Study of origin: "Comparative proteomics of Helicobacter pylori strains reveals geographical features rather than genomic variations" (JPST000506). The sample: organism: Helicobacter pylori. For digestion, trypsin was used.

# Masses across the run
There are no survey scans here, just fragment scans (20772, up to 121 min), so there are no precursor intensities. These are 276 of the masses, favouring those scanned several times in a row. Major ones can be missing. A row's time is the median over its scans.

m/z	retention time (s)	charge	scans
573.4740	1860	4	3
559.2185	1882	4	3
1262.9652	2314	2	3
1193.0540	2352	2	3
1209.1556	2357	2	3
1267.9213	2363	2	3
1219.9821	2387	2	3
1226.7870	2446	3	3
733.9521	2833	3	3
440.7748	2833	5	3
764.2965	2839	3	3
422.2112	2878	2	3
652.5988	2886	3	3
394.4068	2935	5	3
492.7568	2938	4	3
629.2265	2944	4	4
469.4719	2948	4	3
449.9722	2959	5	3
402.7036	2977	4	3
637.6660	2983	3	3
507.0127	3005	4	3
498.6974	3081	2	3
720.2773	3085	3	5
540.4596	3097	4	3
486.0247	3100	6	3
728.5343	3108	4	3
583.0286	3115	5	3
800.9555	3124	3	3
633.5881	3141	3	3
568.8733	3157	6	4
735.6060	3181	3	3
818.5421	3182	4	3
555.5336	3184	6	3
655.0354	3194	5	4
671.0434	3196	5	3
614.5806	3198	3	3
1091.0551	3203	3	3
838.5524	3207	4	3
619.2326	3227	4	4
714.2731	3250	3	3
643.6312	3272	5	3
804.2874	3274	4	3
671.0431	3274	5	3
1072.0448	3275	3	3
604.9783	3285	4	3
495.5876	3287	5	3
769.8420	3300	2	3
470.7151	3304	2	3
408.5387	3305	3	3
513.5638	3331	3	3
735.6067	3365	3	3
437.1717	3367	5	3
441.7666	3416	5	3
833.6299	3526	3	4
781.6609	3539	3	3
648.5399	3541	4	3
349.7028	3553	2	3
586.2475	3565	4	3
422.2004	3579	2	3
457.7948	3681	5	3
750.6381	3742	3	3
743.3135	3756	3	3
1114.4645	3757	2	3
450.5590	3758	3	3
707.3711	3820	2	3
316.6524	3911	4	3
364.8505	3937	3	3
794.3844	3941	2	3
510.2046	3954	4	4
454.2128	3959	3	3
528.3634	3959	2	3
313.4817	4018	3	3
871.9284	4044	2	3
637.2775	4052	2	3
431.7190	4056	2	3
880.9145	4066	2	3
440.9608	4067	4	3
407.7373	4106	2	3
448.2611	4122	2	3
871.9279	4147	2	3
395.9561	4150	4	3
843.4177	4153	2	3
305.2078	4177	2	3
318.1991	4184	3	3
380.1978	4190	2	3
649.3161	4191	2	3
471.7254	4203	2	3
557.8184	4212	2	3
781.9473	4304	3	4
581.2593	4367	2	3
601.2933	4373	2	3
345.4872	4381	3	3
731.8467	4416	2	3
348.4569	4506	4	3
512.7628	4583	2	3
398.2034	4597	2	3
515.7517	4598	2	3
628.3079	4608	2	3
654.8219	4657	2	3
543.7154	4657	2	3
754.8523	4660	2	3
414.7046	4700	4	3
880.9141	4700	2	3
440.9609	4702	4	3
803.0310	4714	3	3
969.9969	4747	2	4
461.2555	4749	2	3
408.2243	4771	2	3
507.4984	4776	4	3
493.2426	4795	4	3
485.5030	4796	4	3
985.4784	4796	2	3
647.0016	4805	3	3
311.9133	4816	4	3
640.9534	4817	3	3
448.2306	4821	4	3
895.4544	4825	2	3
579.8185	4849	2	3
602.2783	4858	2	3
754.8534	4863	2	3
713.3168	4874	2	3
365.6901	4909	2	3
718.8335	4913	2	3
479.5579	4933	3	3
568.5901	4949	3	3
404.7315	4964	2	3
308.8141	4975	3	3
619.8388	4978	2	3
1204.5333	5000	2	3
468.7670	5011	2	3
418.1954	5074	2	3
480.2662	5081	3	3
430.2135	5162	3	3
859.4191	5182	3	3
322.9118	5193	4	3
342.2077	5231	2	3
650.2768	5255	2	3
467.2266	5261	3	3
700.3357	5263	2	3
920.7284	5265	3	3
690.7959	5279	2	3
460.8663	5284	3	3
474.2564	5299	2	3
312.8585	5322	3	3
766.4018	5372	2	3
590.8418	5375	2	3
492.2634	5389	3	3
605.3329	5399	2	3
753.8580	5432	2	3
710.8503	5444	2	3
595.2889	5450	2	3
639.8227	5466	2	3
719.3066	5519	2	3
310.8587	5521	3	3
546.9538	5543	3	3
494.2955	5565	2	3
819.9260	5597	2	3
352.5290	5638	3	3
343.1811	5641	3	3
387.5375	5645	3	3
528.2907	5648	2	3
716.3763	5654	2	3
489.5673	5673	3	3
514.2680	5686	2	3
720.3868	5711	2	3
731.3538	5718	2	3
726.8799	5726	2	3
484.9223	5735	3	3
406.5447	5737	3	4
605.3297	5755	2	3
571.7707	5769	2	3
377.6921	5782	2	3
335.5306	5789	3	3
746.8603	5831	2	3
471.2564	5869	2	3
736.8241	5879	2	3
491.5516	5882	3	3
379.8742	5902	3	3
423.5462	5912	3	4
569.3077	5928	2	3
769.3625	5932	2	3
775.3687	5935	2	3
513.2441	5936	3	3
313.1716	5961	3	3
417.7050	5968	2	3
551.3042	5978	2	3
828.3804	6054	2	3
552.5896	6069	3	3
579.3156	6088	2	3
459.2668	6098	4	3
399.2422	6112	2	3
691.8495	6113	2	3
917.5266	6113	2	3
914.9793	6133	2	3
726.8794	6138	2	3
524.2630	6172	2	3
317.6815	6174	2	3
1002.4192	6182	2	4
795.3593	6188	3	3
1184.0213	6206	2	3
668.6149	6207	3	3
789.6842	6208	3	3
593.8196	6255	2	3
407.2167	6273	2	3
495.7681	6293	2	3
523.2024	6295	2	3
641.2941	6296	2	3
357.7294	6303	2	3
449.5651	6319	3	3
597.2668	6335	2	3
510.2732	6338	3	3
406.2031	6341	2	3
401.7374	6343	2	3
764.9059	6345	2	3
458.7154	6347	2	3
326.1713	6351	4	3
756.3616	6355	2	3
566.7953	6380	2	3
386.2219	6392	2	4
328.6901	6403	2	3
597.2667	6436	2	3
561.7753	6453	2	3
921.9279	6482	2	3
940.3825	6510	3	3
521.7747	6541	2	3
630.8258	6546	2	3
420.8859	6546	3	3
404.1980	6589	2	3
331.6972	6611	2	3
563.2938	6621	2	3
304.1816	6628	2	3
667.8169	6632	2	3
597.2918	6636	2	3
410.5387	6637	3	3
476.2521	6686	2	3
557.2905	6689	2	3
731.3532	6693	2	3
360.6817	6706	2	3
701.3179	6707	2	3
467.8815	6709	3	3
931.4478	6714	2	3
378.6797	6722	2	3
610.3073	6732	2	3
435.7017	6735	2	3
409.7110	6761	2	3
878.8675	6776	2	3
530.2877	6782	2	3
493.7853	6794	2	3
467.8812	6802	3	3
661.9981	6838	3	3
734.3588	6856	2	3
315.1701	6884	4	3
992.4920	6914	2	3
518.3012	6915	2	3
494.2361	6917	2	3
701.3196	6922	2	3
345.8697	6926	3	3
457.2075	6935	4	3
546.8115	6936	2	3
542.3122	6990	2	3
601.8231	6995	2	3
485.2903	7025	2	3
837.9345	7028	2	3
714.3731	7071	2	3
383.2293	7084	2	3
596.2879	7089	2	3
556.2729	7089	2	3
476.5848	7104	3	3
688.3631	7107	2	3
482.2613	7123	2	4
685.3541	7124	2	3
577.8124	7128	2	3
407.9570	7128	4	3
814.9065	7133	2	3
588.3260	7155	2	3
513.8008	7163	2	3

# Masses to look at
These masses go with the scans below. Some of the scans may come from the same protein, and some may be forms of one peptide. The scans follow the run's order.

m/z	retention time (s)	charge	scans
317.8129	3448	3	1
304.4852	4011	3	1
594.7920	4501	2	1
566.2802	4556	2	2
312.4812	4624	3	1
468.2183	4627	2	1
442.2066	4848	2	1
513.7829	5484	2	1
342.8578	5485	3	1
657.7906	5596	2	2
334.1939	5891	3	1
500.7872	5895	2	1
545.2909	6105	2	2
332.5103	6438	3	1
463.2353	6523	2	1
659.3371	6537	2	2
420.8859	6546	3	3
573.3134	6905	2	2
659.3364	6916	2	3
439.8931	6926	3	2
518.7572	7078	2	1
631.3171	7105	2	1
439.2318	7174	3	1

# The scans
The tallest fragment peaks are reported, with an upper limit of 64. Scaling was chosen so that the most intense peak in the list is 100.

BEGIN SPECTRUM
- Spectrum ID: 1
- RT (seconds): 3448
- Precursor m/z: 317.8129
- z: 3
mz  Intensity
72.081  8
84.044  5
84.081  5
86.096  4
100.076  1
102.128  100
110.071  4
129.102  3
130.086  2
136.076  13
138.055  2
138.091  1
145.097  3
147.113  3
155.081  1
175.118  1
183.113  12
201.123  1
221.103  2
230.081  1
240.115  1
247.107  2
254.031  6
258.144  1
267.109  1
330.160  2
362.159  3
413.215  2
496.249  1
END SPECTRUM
Leading candidate: EVYM(+15.99)HEK
Reliability: 95%
Alternatives: none close
Ion assignments: imm(Y) at 136.076; imm(V) at 72.081; imm(E-H2O) at 84.044; imm(K-NH3) at 84.081; imm(H) at 110.071; y1 at 147.113; y1-H2O at 129.102; y5^2+ at 362.159; y1-NH3 at 130.086; y3 at 413.215; y5-CH4SO^2+ at 330.160; y4-CH4SO at 496.249; a2 at 201.123; y2-H2O at 258.144

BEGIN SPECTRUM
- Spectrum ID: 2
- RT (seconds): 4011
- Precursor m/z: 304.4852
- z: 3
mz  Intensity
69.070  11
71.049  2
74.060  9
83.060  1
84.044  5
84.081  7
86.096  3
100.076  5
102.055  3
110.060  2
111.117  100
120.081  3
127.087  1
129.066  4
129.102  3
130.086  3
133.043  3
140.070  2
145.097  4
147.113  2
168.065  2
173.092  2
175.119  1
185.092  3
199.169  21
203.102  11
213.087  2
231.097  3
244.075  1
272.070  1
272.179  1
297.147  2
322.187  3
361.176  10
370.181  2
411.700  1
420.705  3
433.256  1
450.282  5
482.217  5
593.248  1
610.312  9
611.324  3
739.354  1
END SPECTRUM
Leading candidate: ATEC(+57.02)FRK
Reliability: 99%
Alternatives: none close
Ion assignments: y5-H2O^2+ at 361.176; y1^2+ at 74.060; y4 at 610.312; imm(K-NH3) at 84.081; imm(E-H2O) at 84.044; y3 at 450.282; a2 at 145.097; imm(F) at 120.081; y1-H2O at 129.102; imm(E) at 102.055; imm(C(cam)) at 133.043; y6^2+ at 420.705; y1-NH3 at 130.086; y1 at 147.113; y5^2+ at 370.181; b2 at 173.092; y4-NH3^2+ at 297.147; y5 at 739.354; int. EC(+57.02)FR at 593.248; y3-NH3 at 433.256; y6-H2O^2+ at 411.700

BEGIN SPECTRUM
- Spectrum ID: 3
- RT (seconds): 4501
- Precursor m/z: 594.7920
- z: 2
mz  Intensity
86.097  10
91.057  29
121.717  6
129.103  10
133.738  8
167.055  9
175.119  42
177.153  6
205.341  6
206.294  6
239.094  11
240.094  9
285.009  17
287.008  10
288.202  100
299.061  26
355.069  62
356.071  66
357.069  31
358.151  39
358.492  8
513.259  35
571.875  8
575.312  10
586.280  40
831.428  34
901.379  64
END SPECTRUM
Leading candidate: YH(+57.02)QQSAEIR
Reliability: 85%
Alternatives: none of these, probability 15%
Ion assignments: y2 at 288.202; b7 at 901.379; y1 at 175.119; prec-NH3^2+ at 586.280; b2 at 358.151; y8^2+ at 513.259; y7 at 831.428; y5 at 575.312; imm(L/I) at 86.097

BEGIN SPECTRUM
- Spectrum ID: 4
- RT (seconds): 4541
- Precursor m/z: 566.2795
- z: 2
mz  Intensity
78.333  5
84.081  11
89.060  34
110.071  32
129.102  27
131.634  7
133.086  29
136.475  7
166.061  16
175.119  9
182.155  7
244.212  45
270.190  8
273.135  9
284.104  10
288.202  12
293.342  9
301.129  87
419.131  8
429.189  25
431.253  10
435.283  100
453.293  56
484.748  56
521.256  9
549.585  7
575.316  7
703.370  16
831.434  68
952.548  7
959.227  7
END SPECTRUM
Against scan 3, the neutral mass is about 57.03 Da lighter. The peaks in common include scan 3's y1, y2, y5 and y7. Moved by the same mass, divided by the ion's charge: that scan's b2 to 301.129, y8^2+ to 484.748.
Leading candidate: YHQQSAEIR
Reliability: 99%
Alternatives: none close
Ion assignments: b2 at 301.129; y7 at 831.434; y8^2+ at 484.748; imm(H) at 110.071; b3 at 429.189; y6 at 703.370; y2 at 288.202; a2 at 273.135; y1 at 175.119; y2-H2O at 270.190; y5 at 575.316

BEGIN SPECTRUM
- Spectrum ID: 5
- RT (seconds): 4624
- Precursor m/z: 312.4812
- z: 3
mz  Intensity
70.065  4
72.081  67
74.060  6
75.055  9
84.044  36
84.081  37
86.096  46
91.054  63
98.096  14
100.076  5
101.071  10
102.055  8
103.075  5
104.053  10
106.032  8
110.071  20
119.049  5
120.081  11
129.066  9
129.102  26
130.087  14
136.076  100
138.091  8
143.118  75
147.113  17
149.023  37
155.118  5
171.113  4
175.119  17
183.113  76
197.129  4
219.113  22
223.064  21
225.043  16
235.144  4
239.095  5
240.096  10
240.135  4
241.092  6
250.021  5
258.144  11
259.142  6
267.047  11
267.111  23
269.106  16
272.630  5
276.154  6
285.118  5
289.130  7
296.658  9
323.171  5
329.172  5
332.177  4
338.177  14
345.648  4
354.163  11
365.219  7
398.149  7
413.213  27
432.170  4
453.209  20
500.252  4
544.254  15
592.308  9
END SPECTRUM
Compared with scan 1, the neutral mass is about 16.00 Da lighter. Recurring here: scan 1's y1 and y3. Moved by the same mass, divided by the ion's charge: scan 1's y5^2+ to 354.163.
Leading candidate: EVYMHEK
Reliability: 98%
Alternatives: none close
Ion assignments: imm(Y) at 136.076; imm(V) at 72.081; imm(K-NH3) at 84.081; imm(E-H2O) at 84.044; y3 at 413.213; y1-H2O at 129.102; imm(H) at 110.071; y1 at 147.113; y4 at 544.254; y1-NH3 at 130.087; y2-H2O at 258.144; y5^2+ at 354.163; imm(M) at 104.053; a1 at 102.055; int. MHE at 398.149; y2 at 276.154; y1^2+ at 74.060; y4^2+ at 272.630; y5-NH3^2+ at 345.648; int. YMH at 432.170

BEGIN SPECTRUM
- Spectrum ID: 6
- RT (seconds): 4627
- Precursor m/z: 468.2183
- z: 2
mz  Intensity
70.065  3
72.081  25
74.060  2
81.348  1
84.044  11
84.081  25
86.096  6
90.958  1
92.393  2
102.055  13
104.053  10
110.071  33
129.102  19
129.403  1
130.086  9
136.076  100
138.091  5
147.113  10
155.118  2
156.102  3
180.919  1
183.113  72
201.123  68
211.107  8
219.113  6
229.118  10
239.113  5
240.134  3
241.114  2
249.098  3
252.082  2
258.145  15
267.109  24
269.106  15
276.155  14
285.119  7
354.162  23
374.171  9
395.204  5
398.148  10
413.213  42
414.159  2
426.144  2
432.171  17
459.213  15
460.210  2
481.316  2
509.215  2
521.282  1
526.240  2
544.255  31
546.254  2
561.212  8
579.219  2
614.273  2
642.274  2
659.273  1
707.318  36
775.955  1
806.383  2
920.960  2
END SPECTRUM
Same neutral mass as scan 5, in a different charge state and at about the same time. The peaks in common include that scan's y1, y2, y3, y4 and y5^2+.
Leading candidate: EVYMHEK
Reliability: 99%
Alternatives: none close
Ion assignments: imm(Y) at 136.076; a2 at 201.123; y3 at 413.213; y5 at 707.318; imm(H) at 110.071; y4 at 544.255; imm(V) at 72.081; imm(K-NH3) at 84.081; int. HE at 267.109; y5^2+ at 354.162; y1-H2O at 129.102; int. YMH at 432.171; y2-H2O at 258.145; int. MH at 269.106; prec-H2O^2+ at 459.213; y2 at 276.155; a1 at 102.055; imm(E-H2O) at 84.044; imm(M) at 104.053; y1 at 147.113; int. MHE at 398.148; b2 at 229.118; y1-NH3 at 130.086; b3-H2O at 374.171; b2-H2O at 211.107; int. YMHE at 561.212; y3-H2O at 395.204; int. HE-CO at 239.113; int. HE-H2O at 249.098; int. MH-CO at 241.114; y6 at 806.383; b5-H2O at 642.274; y4-H2O at 526.240

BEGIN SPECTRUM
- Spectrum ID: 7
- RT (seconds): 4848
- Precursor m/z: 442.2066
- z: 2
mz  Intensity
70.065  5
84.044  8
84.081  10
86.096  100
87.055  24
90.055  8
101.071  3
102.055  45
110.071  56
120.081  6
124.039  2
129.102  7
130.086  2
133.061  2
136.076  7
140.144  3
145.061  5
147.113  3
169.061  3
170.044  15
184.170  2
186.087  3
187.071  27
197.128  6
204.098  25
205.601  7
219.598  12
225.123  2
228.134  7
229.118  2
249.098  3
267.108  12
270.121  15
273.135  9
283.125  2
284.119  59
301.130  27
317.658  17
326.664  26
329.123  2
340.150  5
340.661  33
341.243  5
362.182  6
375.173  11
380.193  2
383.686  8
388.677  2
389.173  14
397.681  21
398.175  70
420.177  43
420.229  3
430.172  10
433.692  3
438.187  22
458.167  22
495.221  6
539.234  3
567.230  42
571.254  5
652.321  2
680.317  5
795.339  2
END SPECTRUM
Leading candidate: HYHELNA
Reliability: 95%
Alternatives: none close
Ion assignments: imm(L/I) at 86.096; b4^2+ at 284.119; imm(H) at 110.071; imm(E) at 102.055; b3-H2O at 420.177; b4 at 567.230; b5^2+ at 340.661; y2-NH3 at 187.071; b2 at 301.130; y2 at 204.098; imm(N) at 87.055; b3 at 438.187; b6^2+ at 397.681; b6-NH3^2+ at 389.173; int. HE at 267.108; int. YHE at 430.172; a2 at 273.135; y1 at 90.055; imm(E-H2O) at 84.044; imm(Y) at 136.076; int. LN at 228.134; int. HEL-H2O at 362.182; b5 at 680.317; prec-NH3^2+ at 433.692; y2-H2O at 186.087; a4 at 539.234; int. HE-H2O at 249.098; b6-H2O^2+ at 388.677; a5 at 652.321; int. HEL at 380.193

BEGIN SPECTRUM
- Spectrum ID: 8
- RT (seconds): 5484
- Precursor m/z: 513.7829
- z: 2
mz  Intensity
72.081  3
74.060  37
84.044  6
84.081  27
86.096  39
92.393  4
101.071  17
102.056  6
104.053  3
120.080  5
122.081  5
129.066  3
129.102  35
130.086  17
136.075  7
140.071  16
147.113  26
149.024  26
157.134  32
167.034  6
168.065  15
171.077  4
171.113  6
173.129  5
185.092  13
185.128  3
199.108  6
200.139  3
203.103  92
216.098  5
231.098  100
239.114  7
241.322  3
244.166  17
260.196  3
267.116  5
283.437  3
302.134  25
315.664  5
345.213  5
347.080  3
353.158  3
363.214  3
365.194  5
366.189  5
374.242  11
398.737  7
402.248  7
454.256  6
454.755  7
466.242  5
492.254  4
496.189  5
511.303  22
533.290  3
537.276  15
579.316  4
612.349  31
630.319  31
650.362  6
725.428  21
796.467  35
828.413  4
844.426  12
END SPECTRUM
Leading candidate: TEALTHNIK
Reliability: 99%
Alternatives: none close
Ion assignments: b2 at 231.098; a2 at 203.103; imm(L/I) at 86.096; a1 at 74.060; y1-H2O at 129.102; y7 at 796.467; int. AL-CO at 157.134; y5 at 612.349; imm(K-NH3) at 84.081; y1 at 147.113; b3 at 302.134; y4 at 511.303; y6 at 725.428; y1-NH3 at 130.086; y3 at 374.242; y7^2+ at 398.737; int. TH at 239.114; y8-H2O^2+ 13C at 454.755; y8-H2O^2+ at 454.256; imm(E-H2O) at 84.044; imm(E) at 102.056; int. LTHN at 466.242; int. HNI at 365.194; int. AL at 185.128; int. THN at 353.158; y6^2+ at 363.214; y2 at 260.196

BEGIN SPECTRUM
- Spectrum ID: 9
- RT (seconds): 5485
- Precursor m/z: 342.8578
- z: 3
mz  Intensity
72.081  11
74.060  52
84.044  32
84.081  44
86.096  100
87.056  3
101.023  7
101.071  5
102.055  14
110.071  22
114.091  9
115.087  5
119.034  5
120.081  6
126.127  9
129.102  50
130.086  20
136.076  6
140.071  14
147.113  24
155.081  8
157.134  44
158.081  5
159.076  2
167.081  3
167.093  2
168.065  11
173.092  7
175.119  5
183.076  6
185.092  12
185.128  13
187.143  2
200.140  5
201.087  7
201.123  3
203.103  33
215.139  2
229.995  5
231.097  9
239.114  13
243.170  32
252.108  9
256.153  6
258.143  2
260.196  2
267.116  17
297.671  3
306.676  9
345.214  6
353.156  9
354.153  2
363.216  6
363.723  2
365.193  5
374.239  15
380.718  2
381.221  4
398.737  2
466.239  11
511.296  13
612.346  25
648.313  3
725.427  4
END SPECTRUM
Same neutral mass as scan 8, at another charge and at about the same time. The peaks in common include that scan's y1, y2, y3, y4, y5, y6, y6^2+ and y7^2+.
Leading candidate: TEALTHNIK
Reliability: 99%
Alternatives: none close
Ion assignments: imm(L/I) at 86.096; y1^2+ at 74.060; y1-H2O at 129.102; imm(K-NH3) at 84.081; int. AL-CO at 157.134; a2 at 203.103; y2-NH3 at 243.170; imm(E-H2O) at 84.044; y5 at 612.346; y1 at 147.113; imm(H) at 110.071; y1-NH3 at 130.086; y3 at 374.239; imm(E) at 102.055; int. AL at 185.128; y4 at 511.296; int. TH at 239.114; int. LTHN at 466.239; int. THN at 353.156; y5^2+ at 306.676; int. HN at 252.108; b2 at 231.097; int. EA-CO at 173.092; int. EA at 201.087; y4^2+ at 256.153; int. EA-H2O at 183.076; y6^2+ at 363.216; int. HNI at 365.193; y6 at 725.427; y5-H2O^2+ at 297.671; imm(N) at 87.056; int. LT-CO at 187.143; y2 at 260.196; int. LT at 215.139; y7^2+ at 398.737

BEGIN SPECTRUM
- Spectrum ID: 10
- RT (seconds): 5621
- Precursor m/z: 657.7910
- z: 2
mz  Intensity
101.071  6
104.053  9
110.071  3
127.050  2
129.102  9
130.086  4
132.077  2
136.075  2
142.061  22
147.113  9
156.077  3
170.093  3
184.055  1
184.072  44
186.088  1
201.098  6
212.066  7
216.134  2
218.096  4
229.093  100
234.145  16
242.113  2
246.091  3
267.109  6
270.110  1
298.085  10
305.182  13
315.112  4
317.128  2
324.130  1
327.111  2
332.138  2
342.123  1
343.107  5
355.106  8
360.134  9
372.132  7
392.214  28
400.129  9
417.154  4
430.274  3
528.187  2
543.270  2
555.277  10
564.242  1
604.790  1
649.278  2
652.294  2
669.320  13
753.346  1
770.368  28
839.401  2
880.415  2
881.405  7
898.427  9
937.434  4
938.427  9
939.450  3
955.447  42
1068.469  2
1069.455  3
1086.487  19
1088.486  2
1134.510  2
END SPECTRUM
Leading candidate: no reliable match

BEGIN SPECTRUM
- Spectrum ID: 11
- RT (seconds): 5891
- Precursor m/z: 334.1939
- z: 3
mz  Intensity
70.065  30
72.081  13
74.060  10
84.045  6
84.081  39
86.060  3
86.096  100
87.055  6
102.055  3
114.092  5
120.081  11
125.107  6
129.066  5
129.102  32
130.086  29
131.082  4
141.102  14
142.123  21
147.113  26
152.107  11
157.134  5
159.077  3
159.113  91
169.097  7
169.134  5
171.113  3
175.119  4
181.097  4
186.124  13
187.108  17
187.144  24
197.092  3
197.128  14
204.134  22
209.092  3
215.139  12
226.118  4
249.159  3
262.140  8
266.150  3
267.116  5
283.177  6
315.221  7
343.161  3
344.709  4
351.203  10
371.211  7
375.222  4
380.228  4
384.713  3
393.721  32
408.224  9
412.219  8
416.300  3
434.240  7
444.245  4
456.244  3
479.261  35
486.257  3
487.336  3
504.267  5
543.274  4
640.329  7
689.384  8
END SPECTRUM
Leading candidate: LTPK(+57.02)ELDK
Reliability: 90%
Alternatives: none close
Ion assignments: imm(L/I) at 86.096; imm(K-NH3) at 84.081; y1-H2O at 129.102; y6^2+ at 393.721; imm(P) at 70.065; y1-NH3 at 130.086; y1 at 147.113; a2 at 187.144; b2-H2O at 197.128; b2 at 215.139; y1^2+ at 74.060; y2 at 262.140; int. PK(+57.02)E at 412.219; y5 at 689.384; int. PK(+57.02)ELD at 640.329; imm(E-H2O) at 84.045; y4 at 504.267; int. K(+57.02)ELD at 543.274; y3 at 375.222; y7^2+ at 444.245; imm(E) at 102.055; y4-H2O at 486.257; y6-H2O^2+ at 384.713; b4^2+ at 249.159

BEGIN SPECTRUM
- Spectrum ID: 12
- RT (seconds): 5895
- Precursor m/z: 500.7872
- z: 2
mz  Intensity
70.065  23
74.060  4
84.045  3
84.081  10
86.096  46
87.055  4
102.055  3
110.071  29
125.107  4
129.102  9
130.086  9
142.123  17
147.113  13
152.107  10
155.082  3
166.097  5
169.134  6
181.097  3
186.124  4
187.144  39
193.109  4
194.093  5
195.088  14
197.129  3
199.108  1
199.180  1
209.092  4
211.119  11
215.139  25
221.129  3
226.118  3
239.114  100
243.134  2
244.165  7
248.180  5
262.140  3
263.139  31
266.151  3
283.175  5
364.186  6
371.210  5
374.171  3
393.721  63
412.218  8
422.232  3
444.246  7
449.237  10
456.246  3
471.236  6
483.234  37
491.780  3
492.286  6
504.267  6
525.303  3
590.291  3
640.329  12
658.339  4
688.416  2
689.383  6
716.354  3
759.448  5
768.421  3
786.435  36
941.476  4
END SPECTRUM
The same neutral mass as scan 11, in a different charge state and at about the same time. Shared peaks include scan 11's b2, y1, y2, y4, y5, y6^2+ and y7^2+.
Leading candidate: LTPK(+57.02)ELDK
Reliability: 75%
Alternatives: none of these, probability 25%
Ion assignments: y6^2+ at 393.721; imm(L/I) at 86.096; a2 at 187.144; y6 at 786.435; b2 at 215.139; imm(P) at 70.065; y1 at 147.113; int. PK(+57.02)ELD at 640.329; imm(K-NH3) at 84.081; y1-H2O at 129.102; y1-NH3 at 130.086; int. PK(+57.02)E at 412.218; y7^2+ at 444.246; y5 at 689.383; y4 at 504.267; imm(T) at 74.060; y2 at 262.140; int. PK(+57.02)EL at 525.303; imm(E-H2O) at 84.045; imm(E) at 102.055; b2-H2O at 197.129; y6-H2O at 768.421; prec-H2O^2+ at 491.780

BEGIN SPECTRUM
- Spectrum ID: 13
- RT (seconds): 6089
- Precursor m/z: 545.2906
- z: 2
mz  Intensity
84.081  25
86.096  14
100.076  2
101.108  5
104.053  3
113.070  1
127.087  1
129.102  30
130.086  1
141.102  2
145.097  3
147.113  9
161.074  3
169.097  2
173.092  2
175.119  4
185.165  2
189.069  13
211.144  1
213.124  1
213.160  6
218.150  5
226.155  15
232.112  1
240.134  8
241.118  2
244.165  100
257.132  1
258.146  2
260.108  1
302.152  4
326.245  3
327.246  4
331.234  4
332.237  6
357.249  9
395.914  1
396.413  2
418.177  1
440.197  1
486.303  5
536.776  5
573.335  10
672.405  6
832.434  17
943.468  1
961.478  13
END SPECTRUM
Leading candidate: KEC(+57.02)VSPLTR
Reliability: 50%
Alternatives: KEC(+57.02)VSPITR, probability 50%
Mass alone cannot separate the I and L versions.
Ion assignments, taking the likeliest candidate: imm(K-NH3) at 84.081; y7 at 832.434; imm(L/I) at 86.096; y8 at 961.478; y5 at 573.335; b2-H2O at 240.134; y6 at 672.405; prec-NH3^2+ at 536.776; a1 at 101.108; y4 at 486.303; y1 at 175.119; b2 at 258.146; b2-NH3 at 241.118; y8-H2O at 943.468; b3 at 418.177

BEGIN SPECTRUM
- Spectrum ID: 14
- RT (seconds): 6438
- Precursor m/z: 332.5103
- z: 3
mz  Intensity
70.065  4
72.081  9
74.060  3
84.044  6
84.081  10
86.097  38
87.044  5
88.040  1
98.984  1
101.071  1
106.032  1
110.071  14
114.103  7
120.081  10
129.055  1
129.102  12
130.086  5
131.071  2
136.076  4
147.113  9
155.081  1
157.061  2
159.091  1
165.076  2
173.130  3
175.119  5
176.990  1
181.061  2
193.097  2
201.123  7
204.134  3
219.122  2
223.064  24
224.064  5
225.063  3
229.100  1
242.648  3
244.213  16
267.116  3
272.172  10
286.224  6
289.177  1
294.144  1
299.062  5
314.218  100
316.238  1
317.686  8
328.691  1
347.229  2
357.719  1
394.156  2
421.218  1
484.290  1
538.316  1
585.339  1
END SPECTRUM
Leading candidate: no confident match

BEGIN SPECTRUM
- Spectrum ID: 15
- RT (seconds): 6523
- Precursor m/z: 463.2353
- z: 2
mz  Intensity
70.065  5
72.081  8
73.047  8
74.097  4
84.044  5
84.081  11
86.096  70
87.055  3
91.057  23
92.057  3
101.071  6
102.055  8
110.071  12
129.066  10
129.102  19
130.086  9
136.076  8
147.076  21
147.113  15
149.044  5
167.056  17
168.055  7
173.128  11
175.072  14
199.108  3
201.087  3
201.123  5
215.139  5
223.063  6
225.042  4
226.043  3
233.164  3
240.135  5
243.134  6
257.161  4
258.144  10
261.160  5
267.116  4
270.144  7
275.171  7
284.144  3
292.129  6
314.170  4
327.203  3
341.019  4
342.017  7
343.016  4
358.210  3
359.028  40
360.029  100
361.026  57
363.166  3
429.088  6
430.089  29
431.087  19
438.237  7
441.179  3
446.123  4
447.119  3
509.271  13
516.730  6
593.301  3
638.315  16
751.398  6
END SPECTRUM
Leading candidate: SSLEAYQK
Reliability: 50%
Alternatives: SSIEAYQK, probability 50%
Mass alone cannot separate the I and L versions.
Ion assignments, taking the likeliest candidate: imm(L/I) at 86.096; a2 at 147.076; y1-H2O at 129.102; y5 at 638.315; y1 at 147.113; b2 at 175.072; y4 at 509.271; imm(K-NH3) at 84.081; y2-NH3 at 258.144; y1-NH3 at 130.086; imm(Y) at 136.076; imm(E) at 102.055; b3-H2O at 270.144; y3 at 438.237; y2 at 275.171; imm(Q) at 101.071; y6 at 751.398; imm(E-H2O) at 84.044; y2-H2O at 257.161; int. LEA at 314.170; int. AYQ at 363.166

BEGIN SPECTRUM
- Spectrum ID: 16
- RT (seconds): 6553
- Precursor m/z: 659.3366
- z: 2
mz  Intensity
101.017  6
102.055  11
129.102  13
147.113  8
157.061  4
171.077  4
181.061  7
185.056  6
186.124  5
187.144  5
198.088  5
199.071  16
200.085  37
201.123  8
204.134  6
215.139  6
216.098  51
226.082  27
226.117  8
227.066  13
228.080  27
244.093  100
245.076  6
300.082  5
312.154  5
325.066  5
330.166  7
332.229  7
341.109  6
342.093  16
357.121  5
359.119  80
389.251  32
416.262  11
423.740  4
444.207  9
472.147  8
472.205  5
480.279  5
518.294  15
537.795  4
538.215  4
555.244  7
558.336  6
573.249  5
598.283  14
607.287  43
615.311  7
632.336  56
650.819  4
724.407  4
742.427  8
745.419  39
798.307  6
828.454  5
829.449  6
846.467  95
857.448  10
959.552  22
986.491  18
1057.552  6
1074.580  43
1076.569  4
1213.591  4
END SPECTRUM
Leading candidate: NEDITINEGK(+57.02)K
Reliability: 70%
Alternatives: none of these, probability 30%
Ion assignments: b2 at 244.093; y7 at 846.467; b3 at 359.119; y5 at 632.336; a2 at 216.098; y9 at 1074.580; y6 at 745.419; y3 at 389.251; b2-H2O at 226.082; y8 at 959.552; b3-NH3 at 342.093; y4 at 518.294; b2-NH3 at 227.066; y1-H2O at 129.102; imm(E) at 102.055; a4 at 444.207; y1 at 147.113; y5-NH3 at 615.311; b5-H2O at 555.244; y2 at 332.229; int. DIT at 330.166; int. IT at 215.139; b3-H2O at 341.109; y9-NH3 at 1057.552; int. ED at 245.076; b4 at 472.205; int. IT-CO at 187.144; y8^2+ at 480.279; int. DIT-H2O at 312.154; b5 at 573.249; y7-H2O at 828.454; y9^2+ at 537.795; y7^2+ at 423.740; prec-NH3^2+ at 650.819

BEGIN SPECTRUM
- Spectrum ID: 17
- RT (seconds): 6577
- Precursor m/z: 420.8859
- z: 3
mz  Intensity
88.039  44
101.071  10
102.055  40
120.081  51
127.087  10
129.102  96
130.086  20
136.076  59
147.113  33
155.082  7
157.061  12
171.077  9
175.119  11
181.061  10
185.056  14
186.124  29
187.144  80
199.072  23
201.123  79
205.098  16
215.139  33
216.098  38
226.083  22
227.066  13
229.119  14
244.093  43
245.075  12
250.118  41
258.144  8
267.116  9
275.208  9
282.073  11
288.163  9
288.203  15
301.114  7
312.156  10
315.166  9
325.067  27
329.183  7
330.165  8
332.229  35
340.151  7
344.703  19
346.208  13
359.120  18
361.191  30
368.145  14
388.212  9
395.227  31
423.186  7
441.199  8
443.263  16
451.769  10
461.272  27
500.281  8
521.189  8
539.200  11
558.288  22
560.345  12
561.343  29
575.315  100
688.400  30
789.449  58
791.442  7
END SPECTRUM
Leading candidate: NEDITINEGKK
Reliability: 99%
Alternatives: none close
Ion assignments: y5 at 575.315; y1-H2O at 129.102; y7 at 789.449; imm(D) at 88.039; b2 at 244.093; imm(E) at 102.055; a2 at 216.098; y3 at 332.229; y1 at 147.113; y7^2+ at 395.227; y6 at 688.400; y4 at 461.272; b2-H2O at 226.083; y5-NH3 at 558.288; y1-NH3 at 130.086; y6^2+ at 344.703; b3 at 359.120; y4-H2O at 443.263; b2-NH3 at 227.066; int. DIT-H2O at 312.156; y8^2+ at 451.769; y5^2+ at 288.163; y2 at 275.208; int. EGK at 315.166; y9-H2O^2+ at 500.281; int. DIT at 330.165; int. NEG at 301.114; int. TIN at 329.183

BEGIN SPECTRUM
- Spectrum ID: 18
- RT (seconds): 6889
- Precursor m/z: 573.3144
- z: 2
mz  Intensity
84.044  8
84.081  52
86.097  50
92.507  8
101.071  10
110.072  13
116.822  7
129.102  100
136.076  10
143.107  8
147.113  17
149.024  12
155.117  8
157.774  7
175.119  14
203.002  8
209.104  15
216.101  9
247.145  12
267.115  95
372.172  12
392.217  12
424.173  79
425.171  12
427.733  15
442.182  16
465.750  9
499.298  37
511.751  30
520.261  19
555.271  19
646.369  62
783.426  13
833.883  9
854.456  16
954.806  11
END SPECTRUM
Leading candidate: KYAHFAPVGR
Reliability: 99%
Alternatives: none close
Ion assignments: y6 at 646.369; imm(K-NH3) at 84.081; y5 at 499.298; y8 at 854.456; y8^2+ at 427.733; y1 at 175.119; imm(H) at 110.072; y7 at 783.426; y7^2+ at 392.217; imm(Y) at 136.076

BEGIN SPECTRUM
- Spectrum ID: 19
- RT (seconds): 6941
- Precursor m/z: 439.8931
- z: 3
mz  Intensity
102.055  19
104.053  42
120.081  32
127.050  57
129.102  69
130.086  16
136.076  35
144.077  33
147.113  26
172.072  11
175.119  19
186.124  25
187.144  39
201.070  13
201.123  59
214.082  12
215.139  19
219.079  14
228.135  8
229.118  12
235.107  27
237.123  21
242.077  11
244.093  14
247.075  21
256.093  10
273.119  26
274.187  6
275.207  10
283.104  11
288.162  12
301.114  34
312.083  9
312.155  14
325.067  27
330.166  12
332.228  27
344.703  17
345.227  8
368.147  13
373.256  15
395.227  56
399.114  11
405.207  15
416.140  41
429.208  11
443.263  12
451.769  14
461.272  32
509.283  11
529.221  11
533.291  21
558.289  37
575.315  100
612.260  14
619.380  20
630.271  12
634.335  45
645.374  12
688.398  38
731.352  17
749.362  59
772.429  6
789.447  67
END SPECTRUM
Compared with scan 17, the neutral mass is about 57.02 Da heavier. The peaks in common include scan 17's y4, y5, y5^2+, y6, y6^2+, y7, y7^2+ and y8^2+. Moved by the same mass: scan 17's b2 to 301.114, b3 to 416.140.
Leading candidate: (+57.02)-NEDITINEGKK
Reliability: 90%
Alternatives: none close
Ion assignments: y5 at 575.315; y1-H2O at 129.102; y7 at 789.447; int. DI-CO at 201.123; y7^2+ at 395.227; b3 at 416.140; int. IT-CO at 187.144; y6 at 688.398; y5-NH3 at 558.289; b2 at 301.114; a1 at 144.077; y4 at 461.272; y3 at 332.228; y1 at 147.113; a2 at 273.119; int. GK at 186.124; int. IT at 215.139; imm(E) at 102.055; y6^2+ at 344.703; y1-NH3 at 130.086; int. DIT-H2O at 312.155; int. NE at 244.093; y8^2+ at 451.769; b5-H2O at 612.260; b5 at 630.271; y4-H2O at 443.263; int. DI at 229.118; y5^2+ at 288.162; int. DIT at 330.166; b3-NH3 at 399.114; b2-H2O at 283.104; int. NEGK at 429.208; y9^2+ at 509.283; b4 at 529.221; b1 at 172.072; y2 at 275.207; int. IN at 228.135

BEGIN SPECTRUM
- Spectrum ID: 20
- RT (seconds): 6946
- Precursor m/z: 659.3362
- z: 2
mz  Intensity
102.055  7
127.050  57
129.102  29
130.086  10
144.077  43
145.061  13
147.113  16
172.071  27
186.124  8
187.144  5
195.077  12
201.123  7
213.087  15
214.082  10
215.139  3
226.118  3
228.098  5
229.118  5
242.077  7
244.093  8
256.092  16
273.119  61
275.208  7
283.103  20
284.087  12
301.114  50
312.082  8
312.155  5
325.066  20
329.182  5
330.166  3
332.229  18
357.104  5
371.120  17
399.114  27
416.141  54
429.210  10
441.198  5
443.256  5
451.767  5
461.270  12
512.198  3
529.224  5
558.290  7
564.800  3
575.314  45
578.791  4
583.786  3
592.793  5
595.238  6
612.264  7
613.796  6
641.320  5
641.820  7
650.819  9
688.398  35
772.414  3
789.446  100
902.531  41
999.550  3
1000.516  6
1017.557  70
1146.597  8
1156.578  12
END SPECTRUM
Same neutral mass as scan 19, in a different charge state and at about the same time. Shared peaks include that scan's y1, y2, y3, y4, y5, y6, y7 and y8^2+.
Leading candidate: (+57.02)-NEDITINEGKK
Reliability: 75%
Alternatives: none of these, probability 25%
Ion assignments: y7 at 789.446; y9 at 1017.557; a2 at 273.119; b3 at 416.141; b2 at 301.114; y5 at 575.314; a1 at 144.077; y8 at 902.531; y6 at 688.398; y1-H2O at 129.102; b1 at 172.071; b3-NH3 at 399.114; b2-H2O at 283.103; y3 at 332.229; y1 at 147.113; b2-NH3 at 284.087; y4 at 461.270; int. NEGK at 429.210; y1-NH3 at 130.086; prec-NH3^2+ at 650.819; int. NE at 244.093; y10 at 1146.597; int. GK at 186.124; b5-H2O at 612.264; int. DI-CO at 201.123; imm(E) at 102.055; y2 at 275.208; y5-NH3 at 558.290; int. IT-CO at 187.144; b4 at 529.224; y4-H2O at 443.256; int. TIN at 329.182; y8^2+ at 451.767; int. DI at 229.118; int. DIT-H2O at 312.155; b4-NH3 at 512.198; int. DIT at 330.166; int. IT at 215.139; y10-H2O^2+ at 564.800; y7-NH3 at 772.414; y9-H2O at 999.550

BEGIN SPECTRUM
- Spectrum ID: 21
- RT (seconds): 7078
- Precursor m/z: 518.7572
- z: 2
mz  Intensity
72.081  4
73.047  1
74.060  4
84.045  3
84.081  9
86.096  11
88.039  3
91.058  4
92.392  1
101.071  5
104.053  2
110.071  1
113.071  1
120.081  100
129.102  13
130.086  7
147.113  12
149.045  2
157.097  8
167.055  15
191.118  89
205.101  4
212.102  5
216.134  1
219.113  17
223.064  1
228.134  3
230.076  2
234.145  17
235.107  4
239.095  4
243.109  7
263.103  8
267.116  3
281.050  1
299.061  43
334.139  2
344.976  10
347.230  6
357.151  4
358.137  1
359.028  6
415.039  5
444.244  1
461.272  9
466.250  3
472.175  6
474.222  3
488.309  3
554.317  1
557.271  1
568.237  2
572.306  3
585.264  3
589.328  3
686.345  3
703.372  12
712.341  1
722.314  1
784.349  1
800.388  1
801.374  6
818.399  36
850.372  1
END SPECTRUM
Leading candidate: AFDNQNLSK
Reliability: 99%
Alternatives: none close
Ion assignments: imm(F) at 120.081; a2 at 191.118; y7 at 818.399; b2 at 219.113; y2 at 234.145; y1-H2O at 129.102; y6 at 703.372; y1 at 147.113; imm(L/I) at 86.096; y4 at 461.272; imm(K-NH3) at 84.081; int. FD at 263.103; y1-NH3 at 130.086; int. NQ at 243.109; y7-NH3 at 801.374; y3 at 347.230; int. DNQN at 472.175; imm(Q) at 101.071; int. NQN at 357.151; int. FD-CO at 235.107; y5 at 589.328; int. NL at 228.134; y5-NH3 at 572.306; y6-NH3 at 686.345; imm(D) at 88.039; imm(Q-NH3) at 84.045; int. DN at 230.076; b3 at 334.139; y4-NH3 at 444.244; y2-H2O at 216.134; y7-H2O at 800.388; int. DNQ at 358.137

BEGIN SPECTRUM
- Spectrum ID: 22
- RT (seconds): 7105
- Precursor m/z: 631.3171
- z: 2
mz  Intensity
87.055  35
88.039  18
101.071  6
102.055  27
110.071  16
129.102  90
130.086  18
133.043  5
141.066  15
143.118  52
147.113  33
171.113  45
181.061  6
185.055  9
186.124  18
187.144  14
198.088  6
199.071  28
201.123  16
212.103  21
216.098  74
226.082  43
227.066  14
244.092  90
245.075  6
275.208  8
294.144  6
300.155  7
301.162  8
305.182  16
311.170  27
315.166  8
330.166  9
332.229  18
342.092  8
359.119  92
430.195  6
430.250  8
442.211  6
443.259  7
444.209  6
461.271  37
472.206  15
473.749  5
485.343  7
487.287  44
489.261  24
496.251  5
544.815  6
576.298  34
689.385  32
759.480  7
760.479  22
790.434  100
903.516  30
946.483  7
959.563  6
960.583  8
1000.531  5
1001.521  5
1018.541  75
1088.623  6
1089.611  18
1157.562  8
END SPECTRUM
Against scan 17, the neutral mass is about 0.98 Da heavier. The peaks in common include that scan's b2, b3, y1, y2, y3 and y4. Moved by the same mass: that scan's y5 to 576.298, y6 to 689.385, y7 to 790.434.
Leading candidate: NEDITIN(+0.98)EGKK
Reliability: 99%
Alternatives: none close
Ion assignments: y7 at 790.434; b3 at 359.119; y1-H2O at 129.102; b2 at 244.092; y9 at 1018.541; a2 at 216.098; b2-H2O at 226.082; y4 at 461.271; a1 at 87.055; y5 at 576.298; y1 at 147.113; y6 at 689.385; y8 at 903.516; imm(E) at 102.055; y3 at 332.229; y1-NH3 at 130.086; int. GK at 186.124; imm(D) at 88.039; b4 at 472.206; b2-NH3 at 227.066; int. DIT at 330.166; y2 at 275.208; b3-NH3 at 342.092; int. EGK at 315.166; y4-H2O at 443.259; int. N(+0.98)EGK at 430.195; int. ED at 245.075; a4 at 444.209; y9-H2O at 1000.531; y9-NH3 at 1001.521

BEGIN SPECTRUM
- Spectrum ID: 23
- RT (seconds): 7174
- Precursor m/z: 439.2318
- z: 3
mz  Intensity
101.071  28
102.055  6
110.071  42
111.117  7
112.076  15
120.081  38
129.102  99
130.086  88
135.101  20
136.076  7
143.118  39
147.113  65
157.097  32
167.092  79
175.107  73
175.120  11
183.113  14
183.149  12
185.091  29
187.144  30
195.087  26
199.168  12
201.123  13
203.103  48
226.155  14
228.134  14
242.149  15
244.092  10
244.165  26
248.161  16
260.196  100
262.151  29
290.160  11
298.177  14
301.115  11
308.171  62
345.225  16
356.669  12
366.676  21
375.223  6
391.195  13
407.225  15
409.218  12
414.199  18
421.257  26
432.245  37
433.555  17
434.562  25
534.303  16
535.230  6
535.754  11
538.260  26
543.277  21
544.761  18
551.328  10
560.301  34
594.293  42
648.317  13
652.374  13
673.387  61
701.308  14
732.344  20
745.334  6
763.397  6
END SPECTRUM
Leading candidate: KVENLH(+57.02)FESR
Reliability: 75%
Alternatives: none of these, probability 25%
Ion assignments: y9^2+ at 594.293; imm(H) at 110.071; imm(F) at 120.081; y2 at 262.151; y4 at 538.260; y5^2+ at 366.676; y5 at 732.344; y8^2+ at 544.761; prec-NH3^3+ at 433.555; y3 at 391.195; y8-H2O^2+ at 535.754; y1 at 175.120; imm(E) at 102.055

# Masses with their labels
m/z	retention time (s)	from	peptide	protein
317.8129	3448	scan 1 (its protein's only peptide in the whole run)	EVYM(+15.99)HEK	arsR (rests on one peptide)
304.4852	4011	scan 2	ATEC(+57.02)FRK	beta-lactamase (A0AB36KBJ5)
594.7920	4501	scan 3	YH(+57.02)QQSAEIR	5'-nucleotidase, lipoprotein e(P4) family (A0ABD7CDB6)
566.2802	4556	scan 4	YHQQSAEIR	5'-nucleotidase, lipoprotein e(P4) family (A0ABD7CDB6)
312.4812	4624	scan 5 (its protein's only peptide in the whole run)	EVYMHEK	arsR (rests on one peptide)
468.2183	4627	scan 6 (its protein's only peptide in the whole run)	EVYMHEK	arsR (rests on one peptide)
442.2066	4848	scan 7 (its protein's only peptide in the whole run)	HYHELNA	1-acyl-sn-glycerol-3-phosphate acyltransferase (A0A238GWV6) (rests on one peptide)
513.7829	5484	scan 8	TEALTHNIK	Flagellar hook-associated protein 1 (A0AAE5NZC0)
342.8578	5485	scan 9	TEALTHNIK	Flagellar hook-associated protein 1 (A0AAE5NZC0)
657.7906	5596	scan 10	unassigned	-
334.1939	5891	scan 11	LTPK(+57.02)ELDK	ureA
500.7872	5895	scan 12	LTPK(+57.02)ELDK (uncertain)	ureA, if the peptide is right
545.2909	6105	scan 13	KEC(+57.02)VSPLTR (I or L uncertain)	5'-nucleotidase, lipoprotein e(P4) family (A0ABD7CDB6)
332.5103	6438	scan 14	unassigned	-
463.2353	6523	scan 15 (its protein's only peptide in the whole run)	SSLEAYQK (I or L uncertain)	tsaD (rests on one peptide)
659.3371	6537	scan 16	NEDITINEGK(+57.02)K (uncertain)	ureA, if the peptide is right
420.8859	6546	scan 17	NEDITINEGKK	ureA
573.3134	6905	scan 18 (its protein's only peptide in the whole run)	KYAHFAPVGR	HP_1459 (or a close relative) (rests on one peptide)
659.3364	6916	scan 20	(+57.02)-NEDITINEGKK (uncertain)	ureA, if the peptide is right
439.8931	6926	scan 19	(+57.02)-NEDITINEGKK	ureA
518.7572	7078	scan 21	AFDNQNLSK	a variant or close relative of secA
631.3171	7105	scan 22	NEDITIN(+0.98)EGKK	ureA
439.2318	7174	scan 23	KVENLH(+57.02)FESR (uncertain)	secA, if the peptide is right

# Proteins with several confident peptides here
- Scans 3, 4 and 13: 2 peptides of 5'-nucleotidase, lipoprotein e(P4) family (HGK51_06145, A0ABD7CDB6). These scans cover residues 22-30 and 34-42 of its 245 residues.
- Scans 11, 17, 19 and 22: 2 peptides of Urease subunit alpha (ureA, P14916). These scans cover residues 3-10 and 115-125 of its 238 residues. Scans 12, 16 and 20 may belong here too.